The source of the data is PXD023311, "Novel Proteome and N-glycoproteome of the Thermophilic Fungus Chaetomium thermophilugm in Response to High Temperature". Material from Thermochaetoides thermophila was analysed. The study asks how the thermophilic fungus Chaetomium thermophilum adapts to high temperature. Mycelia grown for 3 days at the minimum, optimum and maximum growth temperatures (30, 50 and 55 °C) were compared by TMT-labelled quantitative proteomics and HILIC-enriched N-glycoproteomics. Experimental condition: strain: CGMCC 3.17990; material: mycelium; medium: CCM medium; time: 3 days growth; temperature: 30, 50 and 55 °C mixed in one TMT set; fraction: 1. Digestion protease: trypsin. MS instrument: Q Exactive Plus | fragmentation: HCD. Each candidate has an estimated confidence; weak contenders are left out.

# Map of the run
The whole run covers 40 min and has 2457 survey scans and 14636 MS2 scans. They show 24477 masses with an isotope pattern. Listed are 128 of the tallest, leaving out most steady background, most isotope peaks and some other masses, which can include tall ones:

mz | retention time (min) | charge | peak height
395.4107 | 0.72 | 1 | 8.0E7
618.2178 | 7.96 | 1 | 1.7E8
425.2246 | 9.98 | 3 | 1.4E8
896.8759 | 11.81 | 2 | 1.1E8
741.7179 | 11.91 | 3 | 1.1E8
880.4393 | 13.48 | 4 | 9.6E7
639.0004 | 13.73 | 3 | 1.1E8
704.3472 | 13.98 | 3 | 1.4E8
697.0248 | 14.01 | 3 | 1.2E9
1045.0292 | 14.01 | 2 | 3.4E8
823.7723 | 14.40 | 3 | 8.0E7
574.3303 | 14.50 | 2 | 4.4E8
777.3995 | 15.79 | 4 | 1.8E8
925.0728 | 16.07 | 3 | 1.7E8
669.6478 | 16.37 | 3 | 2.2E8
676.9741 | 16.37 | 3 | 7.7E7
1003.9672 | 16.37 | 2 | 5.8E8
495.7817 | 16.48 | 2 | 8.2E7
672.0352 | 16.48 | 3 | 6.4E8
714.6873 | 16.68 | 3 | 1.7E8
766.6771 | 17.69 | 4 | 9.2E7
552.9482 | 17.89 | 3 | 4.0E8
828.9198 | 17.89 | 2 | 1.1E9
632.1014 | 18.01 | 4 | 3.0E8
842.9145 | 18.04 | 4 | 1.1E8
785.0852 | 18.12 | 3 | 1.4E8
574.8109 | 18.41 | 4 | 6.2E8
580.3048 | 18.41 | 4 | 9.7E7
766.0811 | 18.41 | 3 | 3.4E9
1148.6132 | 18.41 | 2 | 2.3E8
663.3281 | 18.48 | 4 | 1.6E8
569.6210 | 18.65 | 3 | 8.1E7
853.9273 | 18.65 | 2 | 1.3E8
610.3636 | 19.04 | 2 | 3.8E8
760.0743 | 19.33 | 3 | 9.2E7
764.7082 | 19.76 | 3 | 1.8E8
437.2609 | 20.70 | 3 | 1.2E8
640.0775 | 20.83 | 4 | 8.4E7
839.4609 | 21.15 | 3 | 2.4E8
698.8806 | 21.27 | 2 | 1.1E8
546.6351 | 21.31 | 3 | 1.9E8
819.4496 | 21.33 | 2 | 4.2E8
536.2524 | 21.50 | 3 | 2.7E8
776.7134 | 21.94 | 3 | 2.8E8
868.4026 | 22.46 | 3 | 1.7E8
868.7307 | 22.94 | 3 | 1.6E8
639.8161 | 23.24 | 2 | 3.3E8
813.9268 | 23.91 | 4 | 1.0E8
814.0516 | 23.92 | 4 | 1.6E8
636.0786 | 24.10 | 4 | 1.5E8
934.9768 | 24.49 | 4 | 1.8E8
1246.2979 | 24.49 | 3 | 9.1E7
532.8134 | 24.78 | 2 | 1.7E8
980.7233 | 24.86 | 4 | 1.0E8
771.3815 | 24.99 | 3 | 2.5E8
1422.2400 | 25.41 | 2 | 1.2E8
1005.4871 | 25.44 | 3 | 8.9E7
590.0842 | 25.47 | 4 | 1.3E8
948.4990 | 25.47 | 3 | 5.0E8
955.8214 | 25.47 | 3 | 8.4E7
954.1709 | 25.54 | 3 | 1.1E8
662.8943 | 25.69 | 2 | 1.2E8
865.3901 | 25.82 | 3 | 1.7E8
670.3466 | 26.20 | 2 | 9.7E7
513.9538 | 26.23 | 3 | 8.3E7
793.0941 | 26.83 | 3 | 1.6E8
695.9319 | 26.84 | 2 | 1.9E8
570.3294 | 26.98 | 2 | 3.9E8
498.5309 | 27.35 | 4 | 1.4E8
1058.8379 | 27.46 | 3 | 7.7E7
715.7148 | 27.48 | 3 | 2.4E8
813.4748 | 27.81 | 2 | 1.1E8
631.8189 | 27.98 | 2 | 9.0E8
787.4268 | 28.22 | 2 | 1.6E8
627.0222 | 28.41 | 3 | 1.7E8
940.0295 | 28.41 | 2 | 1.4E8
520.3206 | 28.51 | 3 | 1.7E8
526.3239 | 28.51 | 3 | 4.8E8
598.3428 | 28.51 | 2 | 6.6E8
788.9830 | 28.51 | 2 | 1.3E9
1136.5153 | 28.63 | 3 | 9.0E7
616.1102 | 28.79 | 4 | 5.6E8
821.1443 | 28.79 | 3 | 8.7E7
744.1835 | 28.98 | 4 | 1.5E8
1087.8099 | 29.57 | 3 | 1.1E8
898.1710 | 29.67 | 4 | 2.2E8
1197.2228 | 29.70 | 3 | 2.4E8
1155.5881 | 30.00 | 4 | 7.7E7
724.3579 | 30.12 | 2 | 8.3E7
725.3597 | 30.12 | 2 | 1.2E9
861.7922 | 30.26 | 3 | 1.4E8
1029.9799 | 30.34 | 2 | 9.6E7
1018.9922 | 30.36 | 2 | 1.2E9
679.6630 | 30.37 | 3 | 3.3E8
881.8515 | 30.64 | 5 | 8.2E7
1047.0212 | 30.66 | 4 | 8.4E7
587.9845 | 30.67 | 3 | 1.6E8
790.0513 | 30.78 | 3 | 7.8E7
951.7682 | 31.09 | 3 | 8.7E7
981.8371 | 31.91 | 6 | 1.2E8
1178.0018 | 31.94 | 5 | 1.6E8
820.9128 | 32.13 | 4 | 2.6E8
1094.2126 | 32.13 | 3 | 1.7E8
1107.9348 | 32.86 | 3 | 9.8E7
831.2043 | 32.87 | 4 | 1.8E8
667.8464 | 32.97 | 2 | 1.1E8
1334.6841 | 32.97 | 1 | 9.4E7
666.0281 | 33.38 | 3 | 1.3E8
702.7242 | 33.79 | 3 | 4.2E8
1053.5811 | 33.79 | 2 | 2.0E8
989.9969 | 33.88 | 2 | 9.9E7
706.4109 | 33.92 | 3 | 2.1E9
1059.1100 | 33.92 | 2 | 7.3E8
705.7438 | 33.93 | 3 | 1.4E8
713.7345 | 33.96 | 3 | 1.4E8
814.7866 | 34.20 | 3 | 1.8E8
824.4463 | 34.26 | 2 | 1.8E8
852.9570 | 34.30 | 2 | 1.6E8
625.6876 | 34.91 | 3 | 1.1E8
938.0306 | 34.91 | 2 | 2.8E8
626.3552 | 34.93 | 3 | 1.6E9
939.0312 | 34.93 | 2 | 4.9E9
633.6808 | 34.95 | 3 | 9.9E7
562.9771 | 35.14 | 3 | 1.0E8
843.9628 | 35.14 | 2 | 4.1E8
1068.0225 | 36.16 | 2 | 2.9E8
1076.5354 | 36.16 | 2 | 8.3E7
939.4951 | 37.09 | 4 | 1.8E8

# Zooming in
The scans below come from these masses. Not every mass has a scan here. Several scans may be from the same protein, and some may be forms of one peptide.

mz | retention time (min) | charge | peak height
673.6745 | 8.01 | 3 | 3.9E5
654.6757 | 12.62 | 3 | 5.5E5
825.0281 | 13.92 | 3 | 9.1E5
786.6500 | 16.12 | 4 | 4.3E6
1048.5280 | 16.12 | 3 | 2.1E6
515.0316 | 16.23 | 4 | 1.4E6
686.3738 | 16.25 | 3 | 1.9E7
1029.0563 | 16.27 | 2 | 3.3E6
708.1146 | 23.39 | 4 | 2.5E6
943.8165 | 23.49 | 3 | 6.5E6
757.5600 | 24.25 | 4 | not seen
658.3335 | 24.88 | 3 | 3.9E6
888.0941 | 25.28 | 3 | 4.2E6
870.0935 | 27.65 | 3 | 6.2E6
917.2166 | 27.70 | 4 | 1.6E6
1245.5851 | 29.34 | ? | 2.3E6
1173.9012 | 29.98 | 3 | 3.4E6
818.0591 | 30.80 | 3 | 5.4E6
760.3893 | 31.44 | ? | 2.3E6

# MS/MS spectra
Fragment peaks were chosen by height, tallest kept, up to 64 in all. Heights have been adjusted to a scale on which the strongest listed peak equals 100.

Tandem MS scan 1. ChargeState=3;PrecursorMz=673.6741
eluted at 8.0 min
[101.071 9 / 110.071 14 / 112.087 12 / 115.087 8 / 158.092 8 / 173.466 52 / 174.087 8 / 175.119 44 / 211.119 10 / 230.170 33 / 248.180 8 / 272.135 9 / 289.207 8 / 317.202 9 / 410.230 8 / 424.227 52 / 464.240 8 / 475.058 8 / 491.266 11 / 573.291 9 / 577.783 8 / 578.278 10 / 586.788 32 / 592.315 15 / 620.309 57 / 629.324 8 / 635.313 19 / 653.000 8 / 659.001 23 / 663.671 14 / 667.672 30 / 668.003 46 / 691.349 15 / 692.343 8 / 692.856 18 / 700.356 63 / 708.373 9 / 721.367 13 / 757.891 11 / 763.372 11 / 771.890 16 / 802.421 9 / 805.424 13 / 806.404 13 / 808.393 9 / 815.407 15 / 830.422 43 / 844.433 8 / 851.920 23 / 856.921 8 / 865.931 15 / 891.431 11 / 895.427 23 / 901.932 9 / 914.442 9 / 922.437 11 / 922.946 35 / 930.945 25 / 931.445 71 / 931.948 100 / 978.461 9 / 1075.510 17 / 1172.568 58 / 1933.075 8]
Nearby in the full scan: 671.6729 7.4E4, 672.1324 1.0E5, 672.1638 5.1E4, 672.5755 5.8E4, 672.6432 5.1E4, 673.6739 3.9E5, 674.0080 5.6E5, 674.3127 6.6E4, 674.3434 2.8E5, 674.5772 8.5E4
Peptide matches:
#1 (tmt)-SSSEARPPSQQGTSTNR (99%)
Fragment ions:
175.119	y1 +R
635.313	y6
763.372	y7 +Q
891.431	y8 +Q
978.461	y9 +S
1075.510	y10 +P
1172.568	y11 +P
586.788	y11²⁺
700.356	y13²⁺ +AR
808.393	y15²⁺ +SE
317.202	b1 +(tmt)-S
491.266	b3 +SS
620.309	b4 +E
691.349	b5 +A
424.227	b6²⁺ +R
692.856	b11²⁺
721.367	b12²⁺ +G
771.890	b13²⁺ +T
815.407	b14²⁺ +S
865.931	b15²⁺ +T
922.946	b16²⁺ +N
158.092	y1-NH3
272.135	y2-NH3
577.783	y11-H2O²⁺
830.422	b6-NH3
464.240	b7-NH3²⁺
806.404	b14-H2O²⁺
856.921	b15-H2O²⁺
914.442	b16-NH3²⁺
289.207	a1
592.315	a4
667.672	precursor-H2O³⁺
668.003	precursor-NH3³⁺
101.071	imm. Q
112.087	imm. R-NH3
230.170	cleaved tag

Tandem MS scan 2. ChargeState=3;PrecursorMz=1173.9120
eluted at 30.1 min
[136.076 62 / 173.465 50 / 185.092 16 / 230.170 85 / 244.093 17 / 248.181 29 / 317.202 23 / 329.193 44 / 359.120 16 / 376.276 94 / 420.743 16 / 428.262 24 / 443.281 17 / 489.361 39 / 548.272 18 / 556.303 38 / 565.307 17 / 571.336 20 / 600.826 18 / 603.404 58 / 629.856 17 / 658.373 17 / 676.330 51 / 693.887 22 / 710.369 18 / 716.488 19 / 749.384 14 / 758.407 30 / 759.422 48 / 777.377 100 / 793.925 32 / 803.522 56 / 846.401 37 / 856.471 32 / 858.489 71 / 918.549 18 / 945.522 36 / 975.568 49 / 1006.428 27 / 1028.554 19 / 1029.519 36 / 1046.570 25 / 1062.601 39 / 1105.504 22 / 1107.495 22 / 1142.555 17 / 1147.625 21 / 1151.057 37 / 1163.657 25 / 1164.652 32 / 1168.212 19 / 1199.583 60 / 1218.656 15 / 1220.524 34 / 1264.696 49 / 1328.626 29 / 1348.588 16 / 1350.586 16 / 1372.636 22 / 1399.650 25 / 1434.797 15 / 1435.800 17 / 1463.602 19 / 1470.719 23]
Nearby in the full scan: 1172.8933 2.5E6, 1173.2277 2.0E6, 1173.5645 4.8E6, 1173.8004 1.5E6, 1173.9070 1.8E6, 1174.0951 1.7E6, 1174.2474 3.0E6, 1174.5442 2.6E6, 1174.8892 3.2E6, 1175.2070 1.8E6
Peptide matches:
#1 (tmt)-NVQSTVSTTANSSVSSPTAAAEGGNDWLEVGPR via the M+1 peak (98%)
Fragment ions:
329.193	y3 +GPR
428.262	y4 +V
856.471	y7 +WLE
1142.555	y10 +GND
1199.583	y11 +G
1328.626	y12 +E
1399.650	y13 +A
443.281	b2 +(tmt)-NV
571.336	b3 +Q
658.373	b4 +S
759.422	b5 +T
858.489	b6 +V
945.522	b7 +S
1046.570	b8 +T
1147.625	b9 +T
1218.656	b10 +A
1028.554	b8-H2O
244.093	int(EGG)
230.170	cleaved tag

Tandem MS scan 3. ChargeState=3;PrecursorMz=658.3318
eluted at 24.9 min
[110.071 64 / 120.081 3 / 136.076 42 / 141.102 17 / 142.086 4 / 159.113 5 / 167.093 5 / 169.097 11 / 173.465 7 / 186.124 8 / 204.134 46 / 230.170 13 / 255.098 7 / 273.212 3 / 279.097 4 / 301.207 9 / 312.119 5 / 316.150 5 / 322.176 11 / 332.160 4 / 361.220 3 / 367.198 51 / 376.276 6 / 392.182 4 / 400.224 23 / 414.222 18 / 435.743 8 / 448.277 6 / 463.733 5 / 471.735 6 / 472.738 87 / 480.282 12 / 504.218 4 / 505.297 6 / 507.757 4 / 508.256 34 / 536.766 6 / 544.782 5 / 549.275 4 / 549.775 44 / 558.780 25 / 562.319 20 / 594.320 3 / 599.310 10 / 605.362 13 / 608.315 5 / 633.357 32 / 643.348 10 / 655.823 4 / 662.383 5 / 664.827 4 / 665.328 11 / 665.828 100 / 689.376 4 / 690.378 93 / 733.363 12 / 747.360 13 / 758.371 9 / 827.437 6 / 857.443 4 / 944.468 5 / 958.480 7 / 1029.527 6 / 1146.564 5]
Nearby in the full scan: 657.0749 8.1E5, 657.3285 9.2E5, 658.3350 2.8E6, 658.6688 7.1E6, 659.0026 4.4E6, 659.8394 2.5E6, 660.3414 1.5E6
Peptide matches: unassigned

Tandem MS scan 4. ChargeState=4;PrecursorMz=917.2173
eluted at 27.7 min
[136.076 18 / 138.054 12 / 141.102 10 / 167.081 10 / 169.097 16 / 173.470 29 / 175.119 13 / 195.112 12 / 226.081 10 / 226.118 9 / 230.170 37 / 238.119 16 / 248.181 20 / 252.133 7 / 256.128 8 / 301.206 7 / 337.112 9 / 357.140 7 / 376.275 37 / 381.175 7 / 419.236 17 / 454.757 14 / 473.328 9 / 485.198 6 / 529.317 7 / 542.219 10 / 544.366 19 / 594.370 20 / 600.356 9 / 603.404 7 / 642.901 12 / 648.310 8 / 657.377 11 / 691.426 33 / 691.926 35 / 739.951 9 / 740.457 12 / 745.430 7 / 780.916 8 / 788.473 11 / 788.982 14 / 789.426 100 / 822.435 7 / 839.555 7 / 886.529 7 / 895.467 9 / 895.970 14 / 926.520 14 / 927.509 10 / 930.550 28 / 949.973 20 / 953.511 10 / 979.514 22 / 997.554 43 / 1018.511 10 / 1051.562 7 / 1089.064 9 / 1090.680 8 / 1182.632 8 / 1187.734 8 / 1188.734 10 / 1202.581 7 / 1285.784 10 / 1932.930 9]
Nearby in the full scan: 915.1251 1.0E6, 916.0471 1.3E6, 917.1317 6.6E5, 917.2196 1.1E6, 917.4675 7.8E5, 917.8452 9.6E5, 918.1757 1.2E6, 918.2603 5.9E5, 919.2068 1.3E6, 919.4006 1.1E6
Peptide matches:
#1 (ac)-AENQGPPVTAATSVTEIPAPDPPSTHQPTQLDK(tmt) (90%)
Fragment ions:
376.275	y1 +K(tmt)
930.550	y6
789.426	y12²⁺
895.467	y14²⁺ +PD
979.514	y16²⁺ +PA
357.140	b3 +(ac)-AEN
485.198	b4 +Q
542.219	b5 +G
780.916	y12-NH3²⁺
252.133	int(GPP)
381.175	int(PAPD)
648.310	int(PPSTHQ)
230.170	cleaved tag
895.970	y14²⁺ isotope

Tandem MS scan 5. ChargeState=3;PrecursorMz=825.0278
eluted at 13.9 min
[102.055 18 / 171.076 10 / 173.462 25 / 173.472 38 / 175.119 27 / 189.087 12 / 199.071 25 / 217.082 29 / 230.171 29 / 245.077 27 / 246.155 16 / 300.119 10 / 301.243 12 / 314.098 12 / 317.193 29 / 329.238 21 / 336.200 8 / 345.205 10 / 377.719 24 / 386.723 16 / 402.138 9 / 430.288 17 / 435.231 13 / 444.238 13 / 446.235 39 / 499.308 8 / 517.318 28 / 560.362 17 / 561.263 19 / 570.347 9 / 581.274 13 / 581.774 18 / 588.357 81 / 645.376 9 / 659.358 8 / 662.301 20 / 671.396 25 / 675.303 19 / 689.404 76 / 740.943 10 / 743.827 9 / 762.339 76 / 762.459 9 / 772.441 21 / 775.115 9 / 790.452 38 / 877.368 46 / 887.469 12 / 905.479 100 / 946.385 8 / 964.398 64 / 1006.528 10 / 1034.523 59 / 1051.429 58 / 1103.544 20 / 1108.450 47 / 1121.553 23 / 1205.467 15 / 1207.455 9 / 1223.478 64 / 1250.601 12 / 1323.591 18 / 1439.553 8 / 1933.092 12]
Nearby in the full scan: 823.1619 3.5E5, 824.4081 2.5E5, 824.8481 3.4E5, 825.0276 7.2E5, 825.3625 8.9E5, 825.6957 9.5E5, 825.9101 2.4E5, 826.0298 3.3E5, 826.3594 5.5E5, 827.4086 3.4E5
Peptide matches:
#1 (tmt)-VTSATTDESEN(deam)GSSDSNDEAAR (90%)
Fragment ions:
175.119	y1 +R
246.155	y2 +A
317.193	y3 +A
446.235	y4 +E
561.263	y5 +D
675.303	y6 +N
762.339	y7 +S
877.368	y8 +D
964.398	y9 +S
1051.429	y10 +S
1108.450	y11 +G
1223.478	y12 +N(deam)
1439.553	y14 +SE
329.238	b1 +(tmt)-V
430.288	b2 +T
517.318	b3 +S
588.357	b4 +A
689.404	b5 +T
790.452	b6 +T
905.479	b7 +D
1034.523	b8 +E
1121.553	b9 +S
1250.601	b10 +E
946.385	y9-H2O
1205.467	y12-H2O
499.308	b3-H2O
570.347	b4-H2O
671.396	b5-H2O
772.441	b6-H2O
887.469	b7-H2O
1103.544	b9-H2O
301.243	a1
560.362	a4
762.459	a6
1006.528	a8
171.076	int(TS-H2O)
189.087	int(TS)
199.071	int(TD-H2O)
217.082	int(TD)
245.077	int(DE)
102.055	imm. E
230.171	cleaved tag

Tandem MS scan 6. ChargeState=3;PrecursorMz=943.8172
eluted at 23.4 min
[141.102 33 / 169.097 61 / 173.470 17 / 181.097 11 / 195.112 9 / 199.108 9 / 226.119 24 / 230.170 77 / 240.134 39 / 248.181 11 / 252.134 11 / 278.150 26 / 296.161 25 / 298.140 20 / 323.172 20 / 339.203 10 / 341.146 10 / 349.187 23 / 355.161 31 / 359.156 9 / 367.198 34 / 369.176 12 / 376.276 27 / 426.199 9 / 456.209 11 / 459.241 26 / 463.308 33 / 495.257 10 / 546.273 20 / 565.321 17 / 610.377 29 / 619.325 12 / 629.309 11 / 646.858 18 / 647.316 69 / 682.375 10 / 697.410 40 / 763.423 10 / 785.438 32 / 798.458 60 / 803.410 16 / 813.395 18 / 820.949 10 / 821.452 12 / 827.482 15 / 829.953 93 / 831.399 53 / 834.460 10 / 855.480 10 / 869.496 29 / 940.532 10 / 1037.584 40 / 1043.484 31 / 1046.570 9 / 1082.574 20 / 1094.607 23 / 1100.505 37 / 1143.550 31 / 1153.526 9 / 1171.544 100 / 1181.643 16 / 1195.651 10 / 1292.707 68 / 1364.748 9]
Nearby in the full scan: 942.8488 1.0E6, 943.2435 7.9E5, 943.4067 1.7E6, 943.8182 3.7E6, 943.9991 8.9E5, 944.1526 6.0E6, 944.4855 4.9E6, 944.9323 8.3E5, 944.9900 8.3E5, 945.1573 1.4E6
Peptide matches:
#1 (tmt)-NDSTPSPN(deam)GAPPTAPTGPAATSFSK(tmt) (98%)
Fragment ions:
376.276	y1 +K(tmt)
463.308	y2 +S
610.377	y3 +F
697.410	y4 +S
798.458	y5 +T
869.496	y6 +A
940.532	y7 +A
1037.584	y8 +P
1094.607	y9 +G
1195.651	y10 +T
1292.707	y11 +P
646.858	y11²⁺
682.375	y12²⁺ +A
829.953	y15²⁺ +PPT
459.241	b2 +(tmt)-ND
546.273	b3 +S
647.316	b4 +T
831.399	b6 +PS
1043.484	b8 +PN(deam)
1100.505	b9 +G
1171.544	b10 +A
820.949	y15-H2O²⁺
629.309	b4-H2O
813.395	b6-H2O
1153.526	b10-H2O
619.325	a4
803.410	a6
1143.550	a10
141.102	int(AP-CO)
169.097	int(AP)
181.097	int(TP-H2O)
195.112	int(PP)
199.108	int(TP)
226.119	int(GAP)
240.134	int(PAA)
278.150	int(PPT-H2O)
296.161	int(PPT)
323.172	int(GAPP)
341.146	int(PN(deam)GA)
367.198	int(APPT)
495.257	int(PTGPAA)
230.170	cleaved tag
821.452	y15-H2O²⁺ isotope

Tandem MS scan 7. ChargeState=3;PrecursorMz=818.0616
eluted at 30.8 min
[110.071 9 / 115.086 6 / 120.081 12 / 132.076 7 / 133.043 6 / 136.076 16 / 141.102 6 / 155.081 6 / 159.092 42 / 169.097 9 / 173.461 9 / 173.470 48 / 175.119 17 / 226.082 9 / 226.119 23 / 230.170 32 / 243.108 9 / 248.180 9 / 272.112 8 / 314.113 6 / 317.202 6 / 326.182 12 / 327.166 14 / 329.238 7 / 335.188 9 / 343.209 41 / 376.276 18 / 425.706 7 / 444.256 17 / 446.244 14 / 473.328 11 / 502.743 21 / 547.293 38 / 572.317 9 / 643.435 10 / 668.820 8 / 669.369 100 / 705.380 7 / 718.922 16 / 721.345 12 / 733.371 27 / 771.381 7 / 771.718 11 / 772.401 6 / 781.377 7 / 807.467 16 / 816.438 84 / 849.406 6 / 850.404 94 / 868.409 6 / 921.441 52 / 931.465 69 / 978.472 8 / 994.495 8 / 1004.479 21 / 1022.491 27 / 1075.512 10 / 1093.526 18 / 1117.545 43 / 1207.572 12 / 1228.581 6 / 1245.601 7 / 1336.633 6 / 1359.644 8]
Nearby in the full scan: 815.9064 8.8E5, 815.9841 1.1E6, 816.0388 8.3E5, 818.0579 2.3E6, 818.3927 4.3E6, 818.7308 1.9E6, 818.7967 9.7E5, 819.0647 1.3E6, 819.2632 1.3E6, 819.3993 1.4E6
Peptide matches:
#1 (tmt)-SETWN(deam)ATANQWDFPQTPAR via the M+2 peak (45%)
#2 (tmt)-SETWNATANQWDFPQTPAR via the M+3 peak (35%)
#3 (tmt)-SETWNATAN(deam)QWDFPQTPAR via the M+2 peak (5%)
Either deamidation, or the instrument picked a heavier isotope.
Fragment ions (best match):
175.119	y1 +R
343.209	y3 +PA
444.256	y4 +T
572.317	y5 +Q
669.369	y6 +P
335.188	y6²⁺
816.438	y7 +F
931.465	y8 +D
1117.545	y9 +W
1245.601	y10 +Q
1359.644	y11 +N
317.202	b1 +(tmt)-S
446.244	b2 +E
547.293	b3 +T
733.371	b4 +W
326.182	y3-NH3
1228.581	y10-NH3
705.380	a4
141.102	int(PA-CO)
169.097	int(PA)
226.119	int(PQ)
243.108	int(NQ)
327.166	int(PQT)
120.081	imm. F
159.092	imm. W
230.170	cleaved tag

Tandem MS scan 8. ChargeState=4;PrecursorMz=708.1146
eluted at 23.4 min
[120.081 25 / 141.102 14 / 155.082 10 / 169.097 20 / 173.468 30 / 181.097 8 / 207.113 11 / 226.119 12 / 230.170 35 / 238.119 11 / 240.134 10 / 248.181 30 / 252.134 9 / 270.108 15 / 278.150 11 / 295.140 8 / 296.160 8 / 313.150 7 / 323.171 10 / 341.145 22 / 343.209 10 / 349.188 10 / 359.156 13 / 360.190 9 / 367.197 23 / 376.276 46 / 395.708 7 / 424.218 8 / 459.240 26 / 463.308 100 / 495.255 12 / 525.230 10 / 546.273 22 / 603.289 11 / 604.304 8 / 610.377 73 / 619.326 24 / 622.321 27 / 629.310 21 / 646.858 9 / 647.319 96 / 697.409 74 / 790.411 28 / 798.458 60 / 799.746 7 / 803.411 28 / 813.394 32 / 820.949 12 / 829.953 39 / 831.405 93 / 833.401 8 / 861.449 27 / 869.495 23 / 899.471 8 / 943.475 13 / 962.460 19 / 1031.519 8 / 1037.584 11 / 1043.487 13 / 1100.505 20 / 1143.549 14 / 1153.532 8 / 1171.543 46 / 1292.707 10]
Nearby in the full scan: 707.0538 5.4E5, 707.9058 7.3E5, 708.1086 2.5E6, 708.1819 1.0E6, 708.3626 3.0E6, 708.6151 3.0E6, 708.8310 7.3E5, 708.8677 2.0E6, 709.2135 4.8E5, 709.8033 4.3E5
The same neutral mass as scan 6, in a different charge state and at about the same time. Shared peaks include that scan's y3, y4, y5, y6, y8, y11, y11²⁺ and y15²⁺.
Peptide matches:
#1 (tmt)-NDSTPSPN(deam)GAPPTAPTGPAATSFSK(tmt) (90%)
Fragment ions:
376.276	y1 +K(tmt)
463.308	y2 +S
610.377	y3 +F
697.409	y4 +S
798.458	y5 +T
869.495	y6 +A
1037.584	y8 +PA
1292.707	y11 +PTG
646.858	y11²⁺
829.953	y15²⁺
459.240	b2 +(tmt)-ND
546.273	b3 +S
647.319	b4 +T
831.405	b6 +PS
1043.487	b8 +PN(deam)
1100.505	b9 +G
1171.543	b10 +A
820.949	y15-H2O²⁺
629.310	b4-H2O
813.394	b6-H2O
1153.532	b10-H2O
619.326	a4
803.411	a6
1143.549	a10
141.102	int(AP-CO)
155.082	int(GP)
169.097	int(AP)
226.119	int(GAP)
240.134	int(PAA)
270.108	int(PN(deam)G)
278.150	int(PPT-H2O)
296.160	int(PPT)
323.171	int(GAPP)
341.145	int(PN(deam)GA)
367.197	int(APPT)
424.218	int(PTGPA)
495.255	int(PTGPAA)
525.230	int(PSPN(deam)GA)
120.081	imm. F
230.170	cleaved tag

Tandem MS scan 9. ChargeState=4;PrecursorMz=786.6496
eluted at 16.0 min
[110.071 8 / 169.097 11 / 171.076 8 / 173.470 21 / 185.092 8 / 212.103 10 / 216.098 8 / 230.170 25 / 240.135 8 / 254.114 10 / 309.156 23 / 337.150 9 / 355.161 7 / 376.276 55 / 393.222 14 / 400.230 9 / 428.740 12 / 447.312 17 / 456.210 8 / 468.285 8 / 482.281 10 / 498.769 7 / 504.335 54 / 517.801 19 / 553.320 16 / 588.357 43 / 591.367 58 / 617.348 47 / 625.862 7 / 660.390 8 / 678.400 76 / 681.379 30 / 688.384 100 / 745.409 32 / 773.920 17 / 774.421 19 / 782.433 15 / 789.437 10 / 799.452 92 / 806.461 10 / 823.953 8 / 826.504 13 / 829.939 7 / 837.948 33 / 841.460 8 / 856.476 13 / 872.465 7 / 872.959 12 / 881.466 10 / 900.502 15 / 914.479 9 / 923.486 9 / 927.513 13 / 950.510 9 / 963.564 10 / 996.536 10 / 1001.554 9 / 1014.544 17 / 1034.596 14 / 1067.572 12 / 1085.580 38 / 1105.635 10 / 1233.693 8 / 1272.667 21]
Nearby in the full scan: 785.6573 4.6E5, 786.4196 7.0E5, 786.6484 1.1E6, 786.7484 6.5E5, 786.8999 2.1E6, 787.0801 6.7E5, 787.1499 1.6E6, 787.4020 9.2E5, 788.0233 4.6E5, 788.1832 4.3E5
Peptide matches:
#1 (tmt)-ILQQNHAAQQQGQSTSEN(deam)GSQSSGAK(tmt) (80%)
#2 (tmt)-ILQQNHAAQQQGQSTSENGSQSSGAK(tmt) via the M+1 peak (15%)
Either deamidation, or the instrument picked a heavier isotope.
Fragment ions (best match):
376.276	y1 +K(tmt)
447.312	y2 +A
504.335	y3 +G
591.367	y4 +S
678.400	y5 +S
806.461	y6 +Q
950.510	y8 +GS
826.504	b5
963.564	b6 +H
482.281	b6²⁺
1034.596	b7 +A
517.801	b7²⁺
1105.635	b8 +A
553.320	b8²⁺
1233.693	b9 +Q
617.348	b9²⁺
681.379	b10²⁺ +Q
745.409	b11²⁺ +Q
773.920	b12²⁺ +G
837.948	b13²⁺ +Q
881.466	b14²⁺ +S
660.390	y5-H2O
789.437	y6-NH3
872.465	b14-H2O²⁺
872.959	b14-NH3²⁺
216.098	int(QS)
110.071	imm. H
230.170	cleaved tag
774.421	b12²⁺ isotope

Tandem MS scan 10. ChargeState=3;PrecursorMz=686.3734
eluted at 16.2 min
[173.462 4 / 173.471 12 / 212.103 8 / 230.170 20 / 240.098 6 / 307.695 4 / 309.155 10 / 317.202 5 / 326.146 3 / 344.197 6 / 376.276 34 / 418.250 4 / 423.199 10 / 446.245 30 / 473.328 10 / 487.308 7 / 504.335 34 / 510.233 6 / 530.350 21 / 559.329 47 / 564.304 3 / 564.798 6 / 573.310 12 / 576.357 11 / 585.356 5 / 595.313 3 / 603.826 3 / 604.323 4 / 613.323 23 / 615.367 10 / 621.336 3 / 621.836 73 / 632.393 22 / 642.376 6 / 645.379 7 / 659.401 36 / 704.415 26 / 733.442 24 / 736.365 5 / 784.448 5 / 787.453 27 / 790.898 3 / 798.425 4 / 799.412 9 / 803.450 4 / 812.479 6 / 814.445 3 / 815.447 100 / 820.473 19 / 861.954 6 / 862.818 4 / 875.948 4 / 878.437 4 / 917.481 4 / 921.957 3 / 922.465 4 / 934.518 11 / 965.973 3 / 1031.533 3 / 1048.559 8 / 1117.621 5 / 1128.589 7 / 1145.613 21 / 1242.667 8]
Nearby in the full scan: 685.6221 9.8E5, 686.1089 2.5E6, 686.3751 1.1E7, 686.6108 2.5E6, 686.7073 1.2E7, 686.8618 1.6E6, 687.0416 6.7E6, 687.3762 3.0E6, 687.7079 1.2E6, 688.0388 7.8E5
Peptide matches:
#1 (tmt)-SELQQPPNNSTQQK(tmt) (99%)
Fragment ions:
376.276	y1 +K(tmt)
504.335	y2 +Q
632.393	y3 +Q
733.442	y4 +T
820.473	y5 +S
934.518	y6 +N
1048.559	y7 +N
1145.613	y8 +P
573.310	y8²⁺
1242.667	y9 +P
621.836	y9²⁺
317.202	b1 +(tmt)-S
446.245	b2 +E
559.329	b3 +L
815.447	b5 +QQ
487.308	y2-NH3
615.367	y3-NH3
803.450	y5-NH3
917.481	y6-NH3
1031.533	y7-NH3
1128.589	y8-NH3
564.304	y8-H2O²⁺
564.798	y8-NH3²⁺
613.323	y9-NH3²⁺
861.954	y13-H2O²⁺
798.425	b5-NH3
418.250	a2
787.453	a5
212.103	int(PN)
309.155	int(PPN)
326.146	int(PNN)
423.199	int(PPNN)
510.233	int(PPNNS)
230.170	cleaved tag

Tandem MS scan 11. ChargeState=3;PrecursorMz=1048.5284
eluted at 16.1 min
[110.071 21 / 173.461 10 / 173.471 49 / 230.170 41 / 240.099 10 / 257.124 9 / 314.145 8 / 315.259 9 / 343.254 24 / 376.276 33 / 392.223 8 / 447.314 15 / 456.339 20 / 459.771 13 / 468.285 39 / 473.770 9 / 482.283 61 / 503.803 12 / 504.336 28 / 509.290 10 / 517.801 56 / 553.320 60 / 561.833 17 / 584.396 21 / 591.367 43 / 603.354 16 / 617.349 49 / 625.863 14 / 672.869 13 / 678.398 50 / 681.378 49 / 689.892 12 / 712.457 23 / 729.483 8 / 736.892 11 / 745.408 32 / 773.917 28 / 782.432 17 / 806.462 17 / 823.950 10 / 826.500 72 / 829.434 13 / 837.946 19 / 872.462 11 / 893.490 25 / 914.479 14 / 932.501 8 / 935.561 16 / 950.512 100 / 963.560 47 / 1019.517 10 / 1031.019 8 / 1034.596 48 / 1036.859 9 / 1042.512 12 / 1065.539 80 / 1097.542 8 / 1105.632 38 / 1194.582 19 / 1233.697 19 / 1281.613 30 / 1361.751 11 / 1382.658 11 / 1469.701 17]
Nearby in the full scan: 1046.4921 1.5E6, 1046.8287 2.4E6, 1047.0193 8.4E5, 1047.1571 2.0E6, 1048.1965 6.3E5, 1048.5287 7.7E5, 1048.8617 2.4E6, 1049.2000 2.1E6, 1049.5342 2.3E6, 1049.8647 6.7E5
Peptide matches:
#1 (tmt)-ILQQNHAAQQQGQSTSEN(deam)GSQSSGAK(tmt) (99%)
Fragment ions:
376.276	y1 +K(tmt)
447.314	y2 +A
504.336	y3 +G
591.367	y4 +S
678.398	y5 +S
806.462	y6 +Q
893.490	y7 +S
950.512	y8 +G
1065.539	y9 +N(deam)
1194.582	y10 +E
1281.613	y11 +S
1382.658	y12 +T
1469.701	y13 +S
343.254	b1 +(tmt)-I
456.339	b2 +L
584.396	b3 +Q
712.457	b4 +Q
826.500	b5 +N
963.560	b6 +H
482.283	b6²⁺
1034.596	b7 +A
517.801	b7²⁺
1105.632	b8 +A
553.320	b8²⁺
1233.697	b9 +Q
617.349	b9²⁺
1361.751	b10 +Q
681.378	b10²⁺
745.408	b11²⁺ +Q
773.917	b12²⁺ +G
837.946	b13²⁺ +Q
1097.542	b18²⁺
932.501	y8-H2O
473.770	b6-NH3²⁺
509.290	b7-NH3²⁺
672.869	b10-NH3²⁺
736.892	b11-NH3²⁺
829.434	b13-NH3²⁺
872.462	b14-H2O²⁺
1031.019	b17-H2O²⁺
315.259	a1
935.561	a6
257.124	int(QQ)
314.145	int(QQG)
110.071	imm. H
230.170	cleaved tag

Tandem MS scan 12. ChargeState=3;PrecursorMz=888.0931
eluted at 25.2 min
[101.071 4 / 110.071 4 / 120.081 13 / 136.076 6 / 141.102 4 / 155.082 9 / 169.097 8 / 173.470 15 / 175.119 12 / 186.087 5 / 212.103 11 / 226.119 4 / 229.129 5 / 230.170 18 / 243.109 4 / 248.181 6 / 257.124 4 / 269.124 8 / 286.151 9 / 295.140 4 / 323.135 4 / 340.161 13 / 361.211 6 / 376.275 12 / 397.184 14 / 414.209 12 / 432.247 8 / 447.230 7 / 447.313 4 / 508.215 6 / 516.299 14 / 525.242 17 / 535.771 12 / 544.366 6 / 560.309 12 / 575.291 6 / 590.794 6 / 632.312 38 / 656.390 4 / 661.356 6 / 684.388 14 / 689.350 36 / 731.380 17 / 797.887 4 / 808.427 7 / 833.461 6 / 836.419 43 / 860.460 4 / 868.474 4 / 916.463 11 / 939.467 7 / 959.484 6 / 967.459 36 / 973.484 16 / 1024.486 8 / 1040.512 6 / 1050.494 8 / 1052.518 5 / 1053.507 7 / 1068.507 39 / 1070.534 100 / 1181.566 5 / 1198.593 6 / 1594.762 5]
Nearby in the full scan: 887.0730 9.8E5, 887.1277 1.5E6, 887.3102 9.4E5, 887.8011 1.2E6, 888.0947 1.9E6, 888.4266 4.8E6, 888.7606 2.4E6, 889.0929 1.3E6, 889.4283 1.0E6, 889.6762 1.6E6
Peptide matches:
#1 (tmt)-MAQEFMTPGGGQQPGGQVGGASGQR (99%)
Fragment ions:
175.119	y1 +R
447.230	y4 +SGQ
575.291	y6 +GA
632.312	y7 +G
731.380	y8 +V
916.463	y10 +GQ
973.484	y11 +G
1070.534	y12 +P
535.771	y12²⁺
1198.593	y13 +Q
1594.762	y18
797.887	y18²⁺
361.211	b1 +(tmt)-M
432.247	b2 +A
560.309	b3 +Q
689.350	b4 +E
836.419	b5 +F
967.459	b6 +M
1068.507	b7 +T
286.151	y2-NH3
1052.518	y12-H2O
1053.507	y12-NH3
1181.566	y13-NH3
590.794	y13-H2O²⁺
1050.494	b7-H2O
661.356	a4
808.427	a5
939.467	a6
1040.512	a7
155.082	int(PG)
186.087	int(GQ)
212.103	int(PGG)
226.119	int(QP)
229.129	int(QQ-CO)
243.109	int(GGQ)
257.124	int(QQ)
269.124	int(PGGG)
340.161	int(QPGG)
397.184	int(PGGGQ)
525.242	int(PGGGQQ)
101.071	imm. Q
120.081	imm. F
230.170	cleaved tag

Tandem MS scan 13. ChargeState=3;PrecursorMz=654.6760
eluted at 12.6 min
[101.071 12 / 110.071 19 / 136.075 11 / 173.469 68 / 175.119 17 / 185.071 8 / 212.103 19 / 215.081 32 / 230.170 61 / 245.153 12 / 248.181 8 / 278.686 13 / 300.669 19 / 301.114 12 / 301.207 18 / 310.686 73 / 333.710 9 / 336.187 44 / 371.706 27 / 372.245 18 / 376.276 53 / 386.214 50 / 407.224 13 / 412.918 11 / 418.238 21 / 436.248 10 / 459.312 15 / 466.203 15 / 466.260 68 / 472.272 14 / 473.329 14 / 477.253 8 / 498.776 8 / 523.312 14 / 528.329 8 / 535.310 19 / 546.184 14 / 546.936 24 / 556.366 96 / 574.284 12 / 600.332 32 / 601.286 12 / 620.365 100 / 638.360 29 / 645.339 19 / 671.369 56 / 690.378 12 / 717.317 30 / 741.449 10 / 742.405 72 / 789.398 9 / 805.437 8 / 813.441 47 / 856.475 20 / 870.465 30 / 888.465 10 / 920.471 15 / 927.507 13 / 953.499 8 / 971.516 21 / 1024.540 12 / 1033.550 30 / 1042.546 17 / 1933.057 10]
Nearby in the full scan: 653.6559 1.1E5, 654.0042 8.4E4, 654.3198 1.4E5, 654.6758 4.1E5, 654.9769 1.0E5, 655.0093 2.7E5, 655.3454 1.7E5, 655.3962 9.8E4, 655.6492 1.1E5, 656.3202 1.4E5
Peptide matches:
#1 (tmt)-NQQAAAGTAN(deam)GQPM(ox)K(tmt) (95%)
Fragment ions:
376.276	y1 +K(tmt)
523.312	y2 +M(ox)
620.365	y3 +P
310.686	y3²⁺
805.437	y5 +GQ
920.471	y6 +N(deam)
472.272	b2 +(tmt)-NQ
600.332	b3 +Q
671.369	b4 +A
742.405	b5 +A
813.441	b6 +A
870.465	b7 +G
971.516	b8 +T
1042.546	b9 +A
459.312	y2-CH4SO
556.366	y3-CH4SO
278.686	y3-CH4SO²⁺
741.449	y5-CH4SO
856.475	y6-CH4SO
927.507	y7-CH4SO
953.499	b8-H2O
1024.540	b9-H2O
301.114	int(N(deam)GQ)
101.071	imm. Q
230.170	cleaved tag

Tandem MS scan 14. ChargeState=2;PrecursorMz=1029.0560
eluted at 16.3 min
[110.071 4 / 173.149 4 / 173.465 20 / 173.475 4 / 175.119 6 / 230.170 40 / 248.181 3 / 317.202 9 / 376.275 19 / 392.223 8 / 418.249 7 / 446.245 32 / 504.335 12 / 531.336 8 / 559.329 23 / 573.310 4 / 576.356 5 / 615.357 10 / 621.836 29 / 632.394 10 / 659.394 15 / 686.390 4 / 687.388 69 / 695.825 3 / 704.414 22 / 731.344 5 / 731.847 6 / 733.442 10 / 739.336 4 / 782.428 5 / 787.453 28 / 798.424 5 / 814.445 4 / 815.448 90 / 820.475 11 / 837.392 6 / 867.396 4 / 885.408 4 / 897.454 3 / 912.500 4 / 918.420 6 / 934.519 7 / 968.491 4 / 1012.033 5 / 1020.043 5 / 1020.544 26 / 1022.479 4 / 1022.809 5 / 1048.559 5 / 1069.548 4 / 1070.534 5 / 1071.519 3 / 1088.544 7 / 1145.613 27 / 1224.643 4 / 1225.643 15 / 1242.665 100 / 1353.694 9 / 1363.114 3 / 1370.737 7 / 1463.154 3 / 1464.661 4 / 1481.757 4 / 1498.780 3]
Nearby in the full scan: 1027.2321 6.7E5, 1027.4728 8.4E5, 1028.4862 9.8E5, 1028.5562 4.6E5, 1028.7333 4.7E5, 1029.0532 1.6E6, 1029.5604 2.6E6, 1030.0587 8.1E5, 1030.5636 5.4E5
The same neutral mass as scan 10, in a different charge state and at about the same time. Recurring here: that scan's y4, y5, y6, y7, y8, y8²⁺, y9 and y9²⁺.
Peptide matches:
#1 (tmt)-SELQQPPNNSTQQK(tmt) (99%)
Fragment ions:
376.275	y1 +K(tmt)
504.335	y2 +Q
632.394	y3 +Q
733.442	y4 +T
820.475	y5 +S
934.519	y6 +N
1048.559	y7 +N
1145.613	y8 +P
573.310	y8²⁺
1242.665	y9 +P
621.836	y9²⁺
1498.780	y11 +QQ
317.202	b1 +(tmt)-S
446.245	b2 +E
559.329	b3 +L
687.388	b4 +Q
815.448	b5 +Q
912.500	b6 +P
1225.643	y9-NH3
1353.694	y10-NH3
1481.757	y11-NH3
798.424	b5-NH3
418.249	a2
531.336	a3
659.394	a4
787.453	a5
1020.043	precursor-H2O²⁺
1020.544	precursor-NH3²⁺
230.170	cleaved tag

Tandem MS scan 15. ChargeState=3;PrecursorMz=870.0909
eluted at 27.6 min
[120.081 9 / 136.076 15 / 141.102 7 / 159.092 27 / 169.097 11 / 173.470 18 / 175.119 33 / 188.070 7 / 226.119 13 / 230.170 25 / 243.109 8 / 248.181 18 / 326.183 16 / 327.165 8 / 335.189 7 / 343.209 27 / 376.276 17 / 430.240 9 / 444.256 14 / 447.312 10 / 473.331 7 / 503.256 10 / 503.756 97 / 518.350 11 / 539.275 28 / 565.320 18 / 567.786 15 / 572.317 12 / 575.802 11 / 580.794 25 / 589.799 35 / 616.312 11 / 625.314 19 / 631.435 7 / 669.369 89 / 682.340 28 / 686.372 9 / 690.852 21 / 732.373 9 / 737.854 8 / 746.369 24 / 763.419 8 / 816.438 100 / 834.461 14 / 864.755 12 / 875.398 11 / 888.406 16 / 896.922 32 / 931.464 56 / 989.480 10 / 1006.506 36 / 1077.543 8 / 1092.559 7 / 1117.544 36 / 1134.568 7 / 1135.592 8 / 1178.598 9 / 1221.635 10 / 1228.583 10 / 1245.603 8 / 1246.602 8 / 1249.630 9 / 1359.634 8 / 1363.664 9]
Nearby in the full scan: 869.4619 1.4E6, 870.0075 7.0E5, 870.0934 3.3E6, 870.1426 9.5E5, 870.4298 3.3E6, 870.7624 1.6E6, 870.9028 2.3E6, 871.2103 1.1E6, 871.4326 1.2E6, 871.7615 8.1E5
Peptide matches:
#1 (tmt)-RSETWN(deam)ATANQWDFPQTPAR via the M+2 peak (70%)
#2 (tmt)-RSETWNATANQWDFPQTPAR via the M+3 peak (10%)
#3 (tmt)-RSETWNATAN(deam)QWDFPQTPAR via the M+2 peak (5%)
Either deamidation, or the instrument picked a heavier isotope.
Fragment ions (best match):
175.119	y1 +R
343.209	y3 +PA
444.256	y4 +T
572.317	y5 +Q
669.369	y6 +P
335.189	y6²⁺
816.438	y7 +F
931.464	y8 +D
1117.544	y9 +W
1245.603	y10 +Q
1359.634	y11 +N
326.183	y3-NH3
1228.583	y10-NH3
686.372	b4-NH3
327.165	int(PQT)
120.081	imm. F
159.092	imm. W
230.170	cleaved tag
1246.602	y10 isotope

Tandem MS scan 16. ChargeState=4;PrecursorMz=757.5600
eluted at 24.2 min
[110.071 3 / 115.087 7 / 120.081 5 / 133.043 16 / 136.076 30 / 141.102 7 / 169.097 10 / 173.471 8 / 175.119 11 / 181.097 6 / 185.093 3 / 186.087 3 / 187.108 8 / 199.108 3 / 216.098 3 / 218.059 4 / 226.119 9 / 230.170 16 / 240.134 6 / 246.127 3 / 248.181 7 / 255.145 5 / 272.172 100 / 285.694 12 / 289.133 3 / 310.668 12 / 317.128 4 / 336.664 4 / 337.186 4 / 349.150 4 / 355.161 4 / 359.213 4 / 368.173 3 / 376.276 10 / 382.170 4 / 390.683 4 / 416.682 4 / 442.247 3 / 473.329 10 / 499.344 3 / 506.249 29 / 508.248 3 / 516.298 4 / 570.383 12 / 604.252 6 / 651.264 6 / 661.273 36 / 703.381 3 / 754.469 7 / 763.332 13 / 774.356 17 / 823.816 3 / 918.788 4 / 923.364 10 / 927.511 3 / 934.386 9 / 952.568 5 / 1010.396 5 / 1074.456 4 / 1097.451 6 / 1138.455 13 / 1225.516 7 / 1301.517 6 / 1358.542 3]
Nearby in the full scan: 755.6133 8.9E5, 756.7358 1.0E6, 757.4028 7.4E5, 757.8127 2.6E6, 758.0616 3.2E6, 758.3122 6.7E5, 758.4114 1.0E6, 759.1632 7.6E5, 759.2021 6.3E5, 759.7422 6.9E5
Peptide matches:
#1 (tmt)-EM(ox)PC(cam)C(cam)SQYGQC(cam)GVGAYC(cam)LGGC(cam)DPR (99%)
Fragment ions:
175.119	y1 +R
272.172	y2 +P
604.252	y5 +GC(cam)D
661.273	y6 +G
774.356	y7 +L
934.386	y8 +C(cam)
1097.451	y9 +Y
1225.516	y11 +GA
359.213	b1 +(tmt)-E
506.249	b2 +M(ox)
763.332	b4 +PC(cam)
923.364	b5 +C(cam)
1010.396	b6 +S
1138.455	b7 +Q
1301.517	b8 +Y
1358.542	b9 +G
255.145	y2-NH3
442.247	b2-CH4SO
1074.456	b7-CH4SO
186.087	int(GQ)
216.098	int(SQ)
218.059	int(C(cam)G)
317.128	int(C(cam)GV)
349.150	int(QYG)
133.043	imm. C(cam)
136.076	imm. Y
230.170	cleaved tag

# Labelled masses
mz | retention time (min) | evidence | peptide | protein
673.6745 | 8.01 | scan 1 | (tmt)-SSSEARPPSQQGTSTNR | Uncharacterized protein (G0SDE4)
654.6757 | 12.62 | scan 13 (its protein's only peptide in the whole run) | (tmt)-NQQAAAGTAN(deam)GQPM(ox)K(tmt) | ATP-dependent RNA helicase (G0RYG4) (rests on one peptide)
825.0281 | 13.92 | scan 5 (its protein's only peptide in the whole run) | (tmt)-VTSATTDESEN(deam)GSSDSNDEAAR | P-type Na(+) transporter (G0S451) (rests on one peptide)
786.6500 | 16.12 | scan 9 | (tmt)-ILQQNHAAQQQGQSTSEN(deam)GSQSSGAK(tmt) (uncertain) | Uncharacterized protein (G0SDE4)
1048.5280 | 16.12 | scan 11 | (tmt)-ILQQNHAAQQQGQSTSEN(deam)GSQSSGAK(tmt) | Uncharacterized protein (G0SDE4)
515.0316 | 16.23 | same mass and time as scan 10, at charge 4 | (tmt)-SELQQPPNNSTQQK(tmt) | RRM domain-containing protein (G0SFP4)
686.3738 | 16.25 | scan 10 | (tmt)-SELQQPPNNSTQQK(tmt) | RRM domain-containing protein (G0SFP4)
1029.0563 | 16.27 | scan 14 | (tmt)-SELQQPPNNSTQQK(tmt) | RRM domain-containing protein (G0SFP4)
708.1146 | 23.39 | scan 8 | (tmt)-NDSTPSPN(deam)GAPPTAPTGPAATSFSK(tmt) | RRM domain-containing protein (G0SFP4)
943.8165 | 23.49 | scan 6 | (tmt)-NDSTPSPN(deam)GAPPTAPTGPAATSFSK(tmt) | RRM domain-containing protein (G0SFP4)
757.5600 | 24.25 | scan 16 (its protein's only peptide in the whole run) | (tmt)-EM(ox)PC(cam)C(cam)SQYGQC(cam)GVGAYC(cam)LGGC(cam)DPR | Putative cell wall protein (G0SFX7) (rests on one peptide)
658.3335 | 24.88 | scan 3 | unknown | -
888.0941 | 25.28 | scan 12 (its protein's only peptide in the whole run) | (tmt)-MAQEFMTPGGGQQPGGQVGGASGQR | Importin N-terminal domain-containing protein (G0SB02) (rests on one peptide)
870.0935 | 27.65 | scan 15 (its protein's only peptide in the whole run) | (tmt)-RSETWN(deam)ATANQWDFPQTPAR via the M+2 peak (uncertain) | Putative cell wall protein (G0SFX7) (rests on one peptide)
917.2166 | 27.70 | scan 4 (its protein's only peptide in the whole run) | (ac)-AENQGPPVTAATSVTEIPAPDPPSTHQPTQLDK(tmt) | Uncharacterized protein (G0S452) (rests on one peptide)
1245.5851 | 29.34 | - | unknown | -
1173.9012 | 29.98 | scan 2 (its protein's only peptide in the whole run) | (tmt)-NVQSTVSTTANSSVSSPTAAAEGGNDWLEVGPR via the M+1 peak | ubiquitinyl hydrolase 1 (G0SEF8) (rests on one peptide)
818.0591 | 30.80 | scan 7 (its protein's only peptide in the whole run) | (tmt)-SETWN(deam)ATANQWDFPQTPAR via the M+2 peak (uncertain) | Putative cell wall protein (G0SFX7) (rests on one peptide)
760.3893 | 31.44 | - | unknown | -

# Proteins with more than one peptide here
- Scans 1, 9 and 11: 2 peptides of Uncharacterized protein (CTHT_0051490, G0SDE4, Chaetomium thermophilum). These scans cover residues 15-31 and 93-118 of its 1301 residues.
- Scans 6, 8, 10 and 14: 2 peptides of RRM domain-containing protein (CTHT_0071590, G0SFP4, Chaetomium thermophilum). These scans cover residues 120-158 of its 306 residues.
- Scans 7, 15 and 16: 3 peptides of Putative cell wall protein (CTHT_0072510, G0SFX7, Chaetomium thermophilum). These scans cover residues 34-57 and 228-247 of its 445 residues.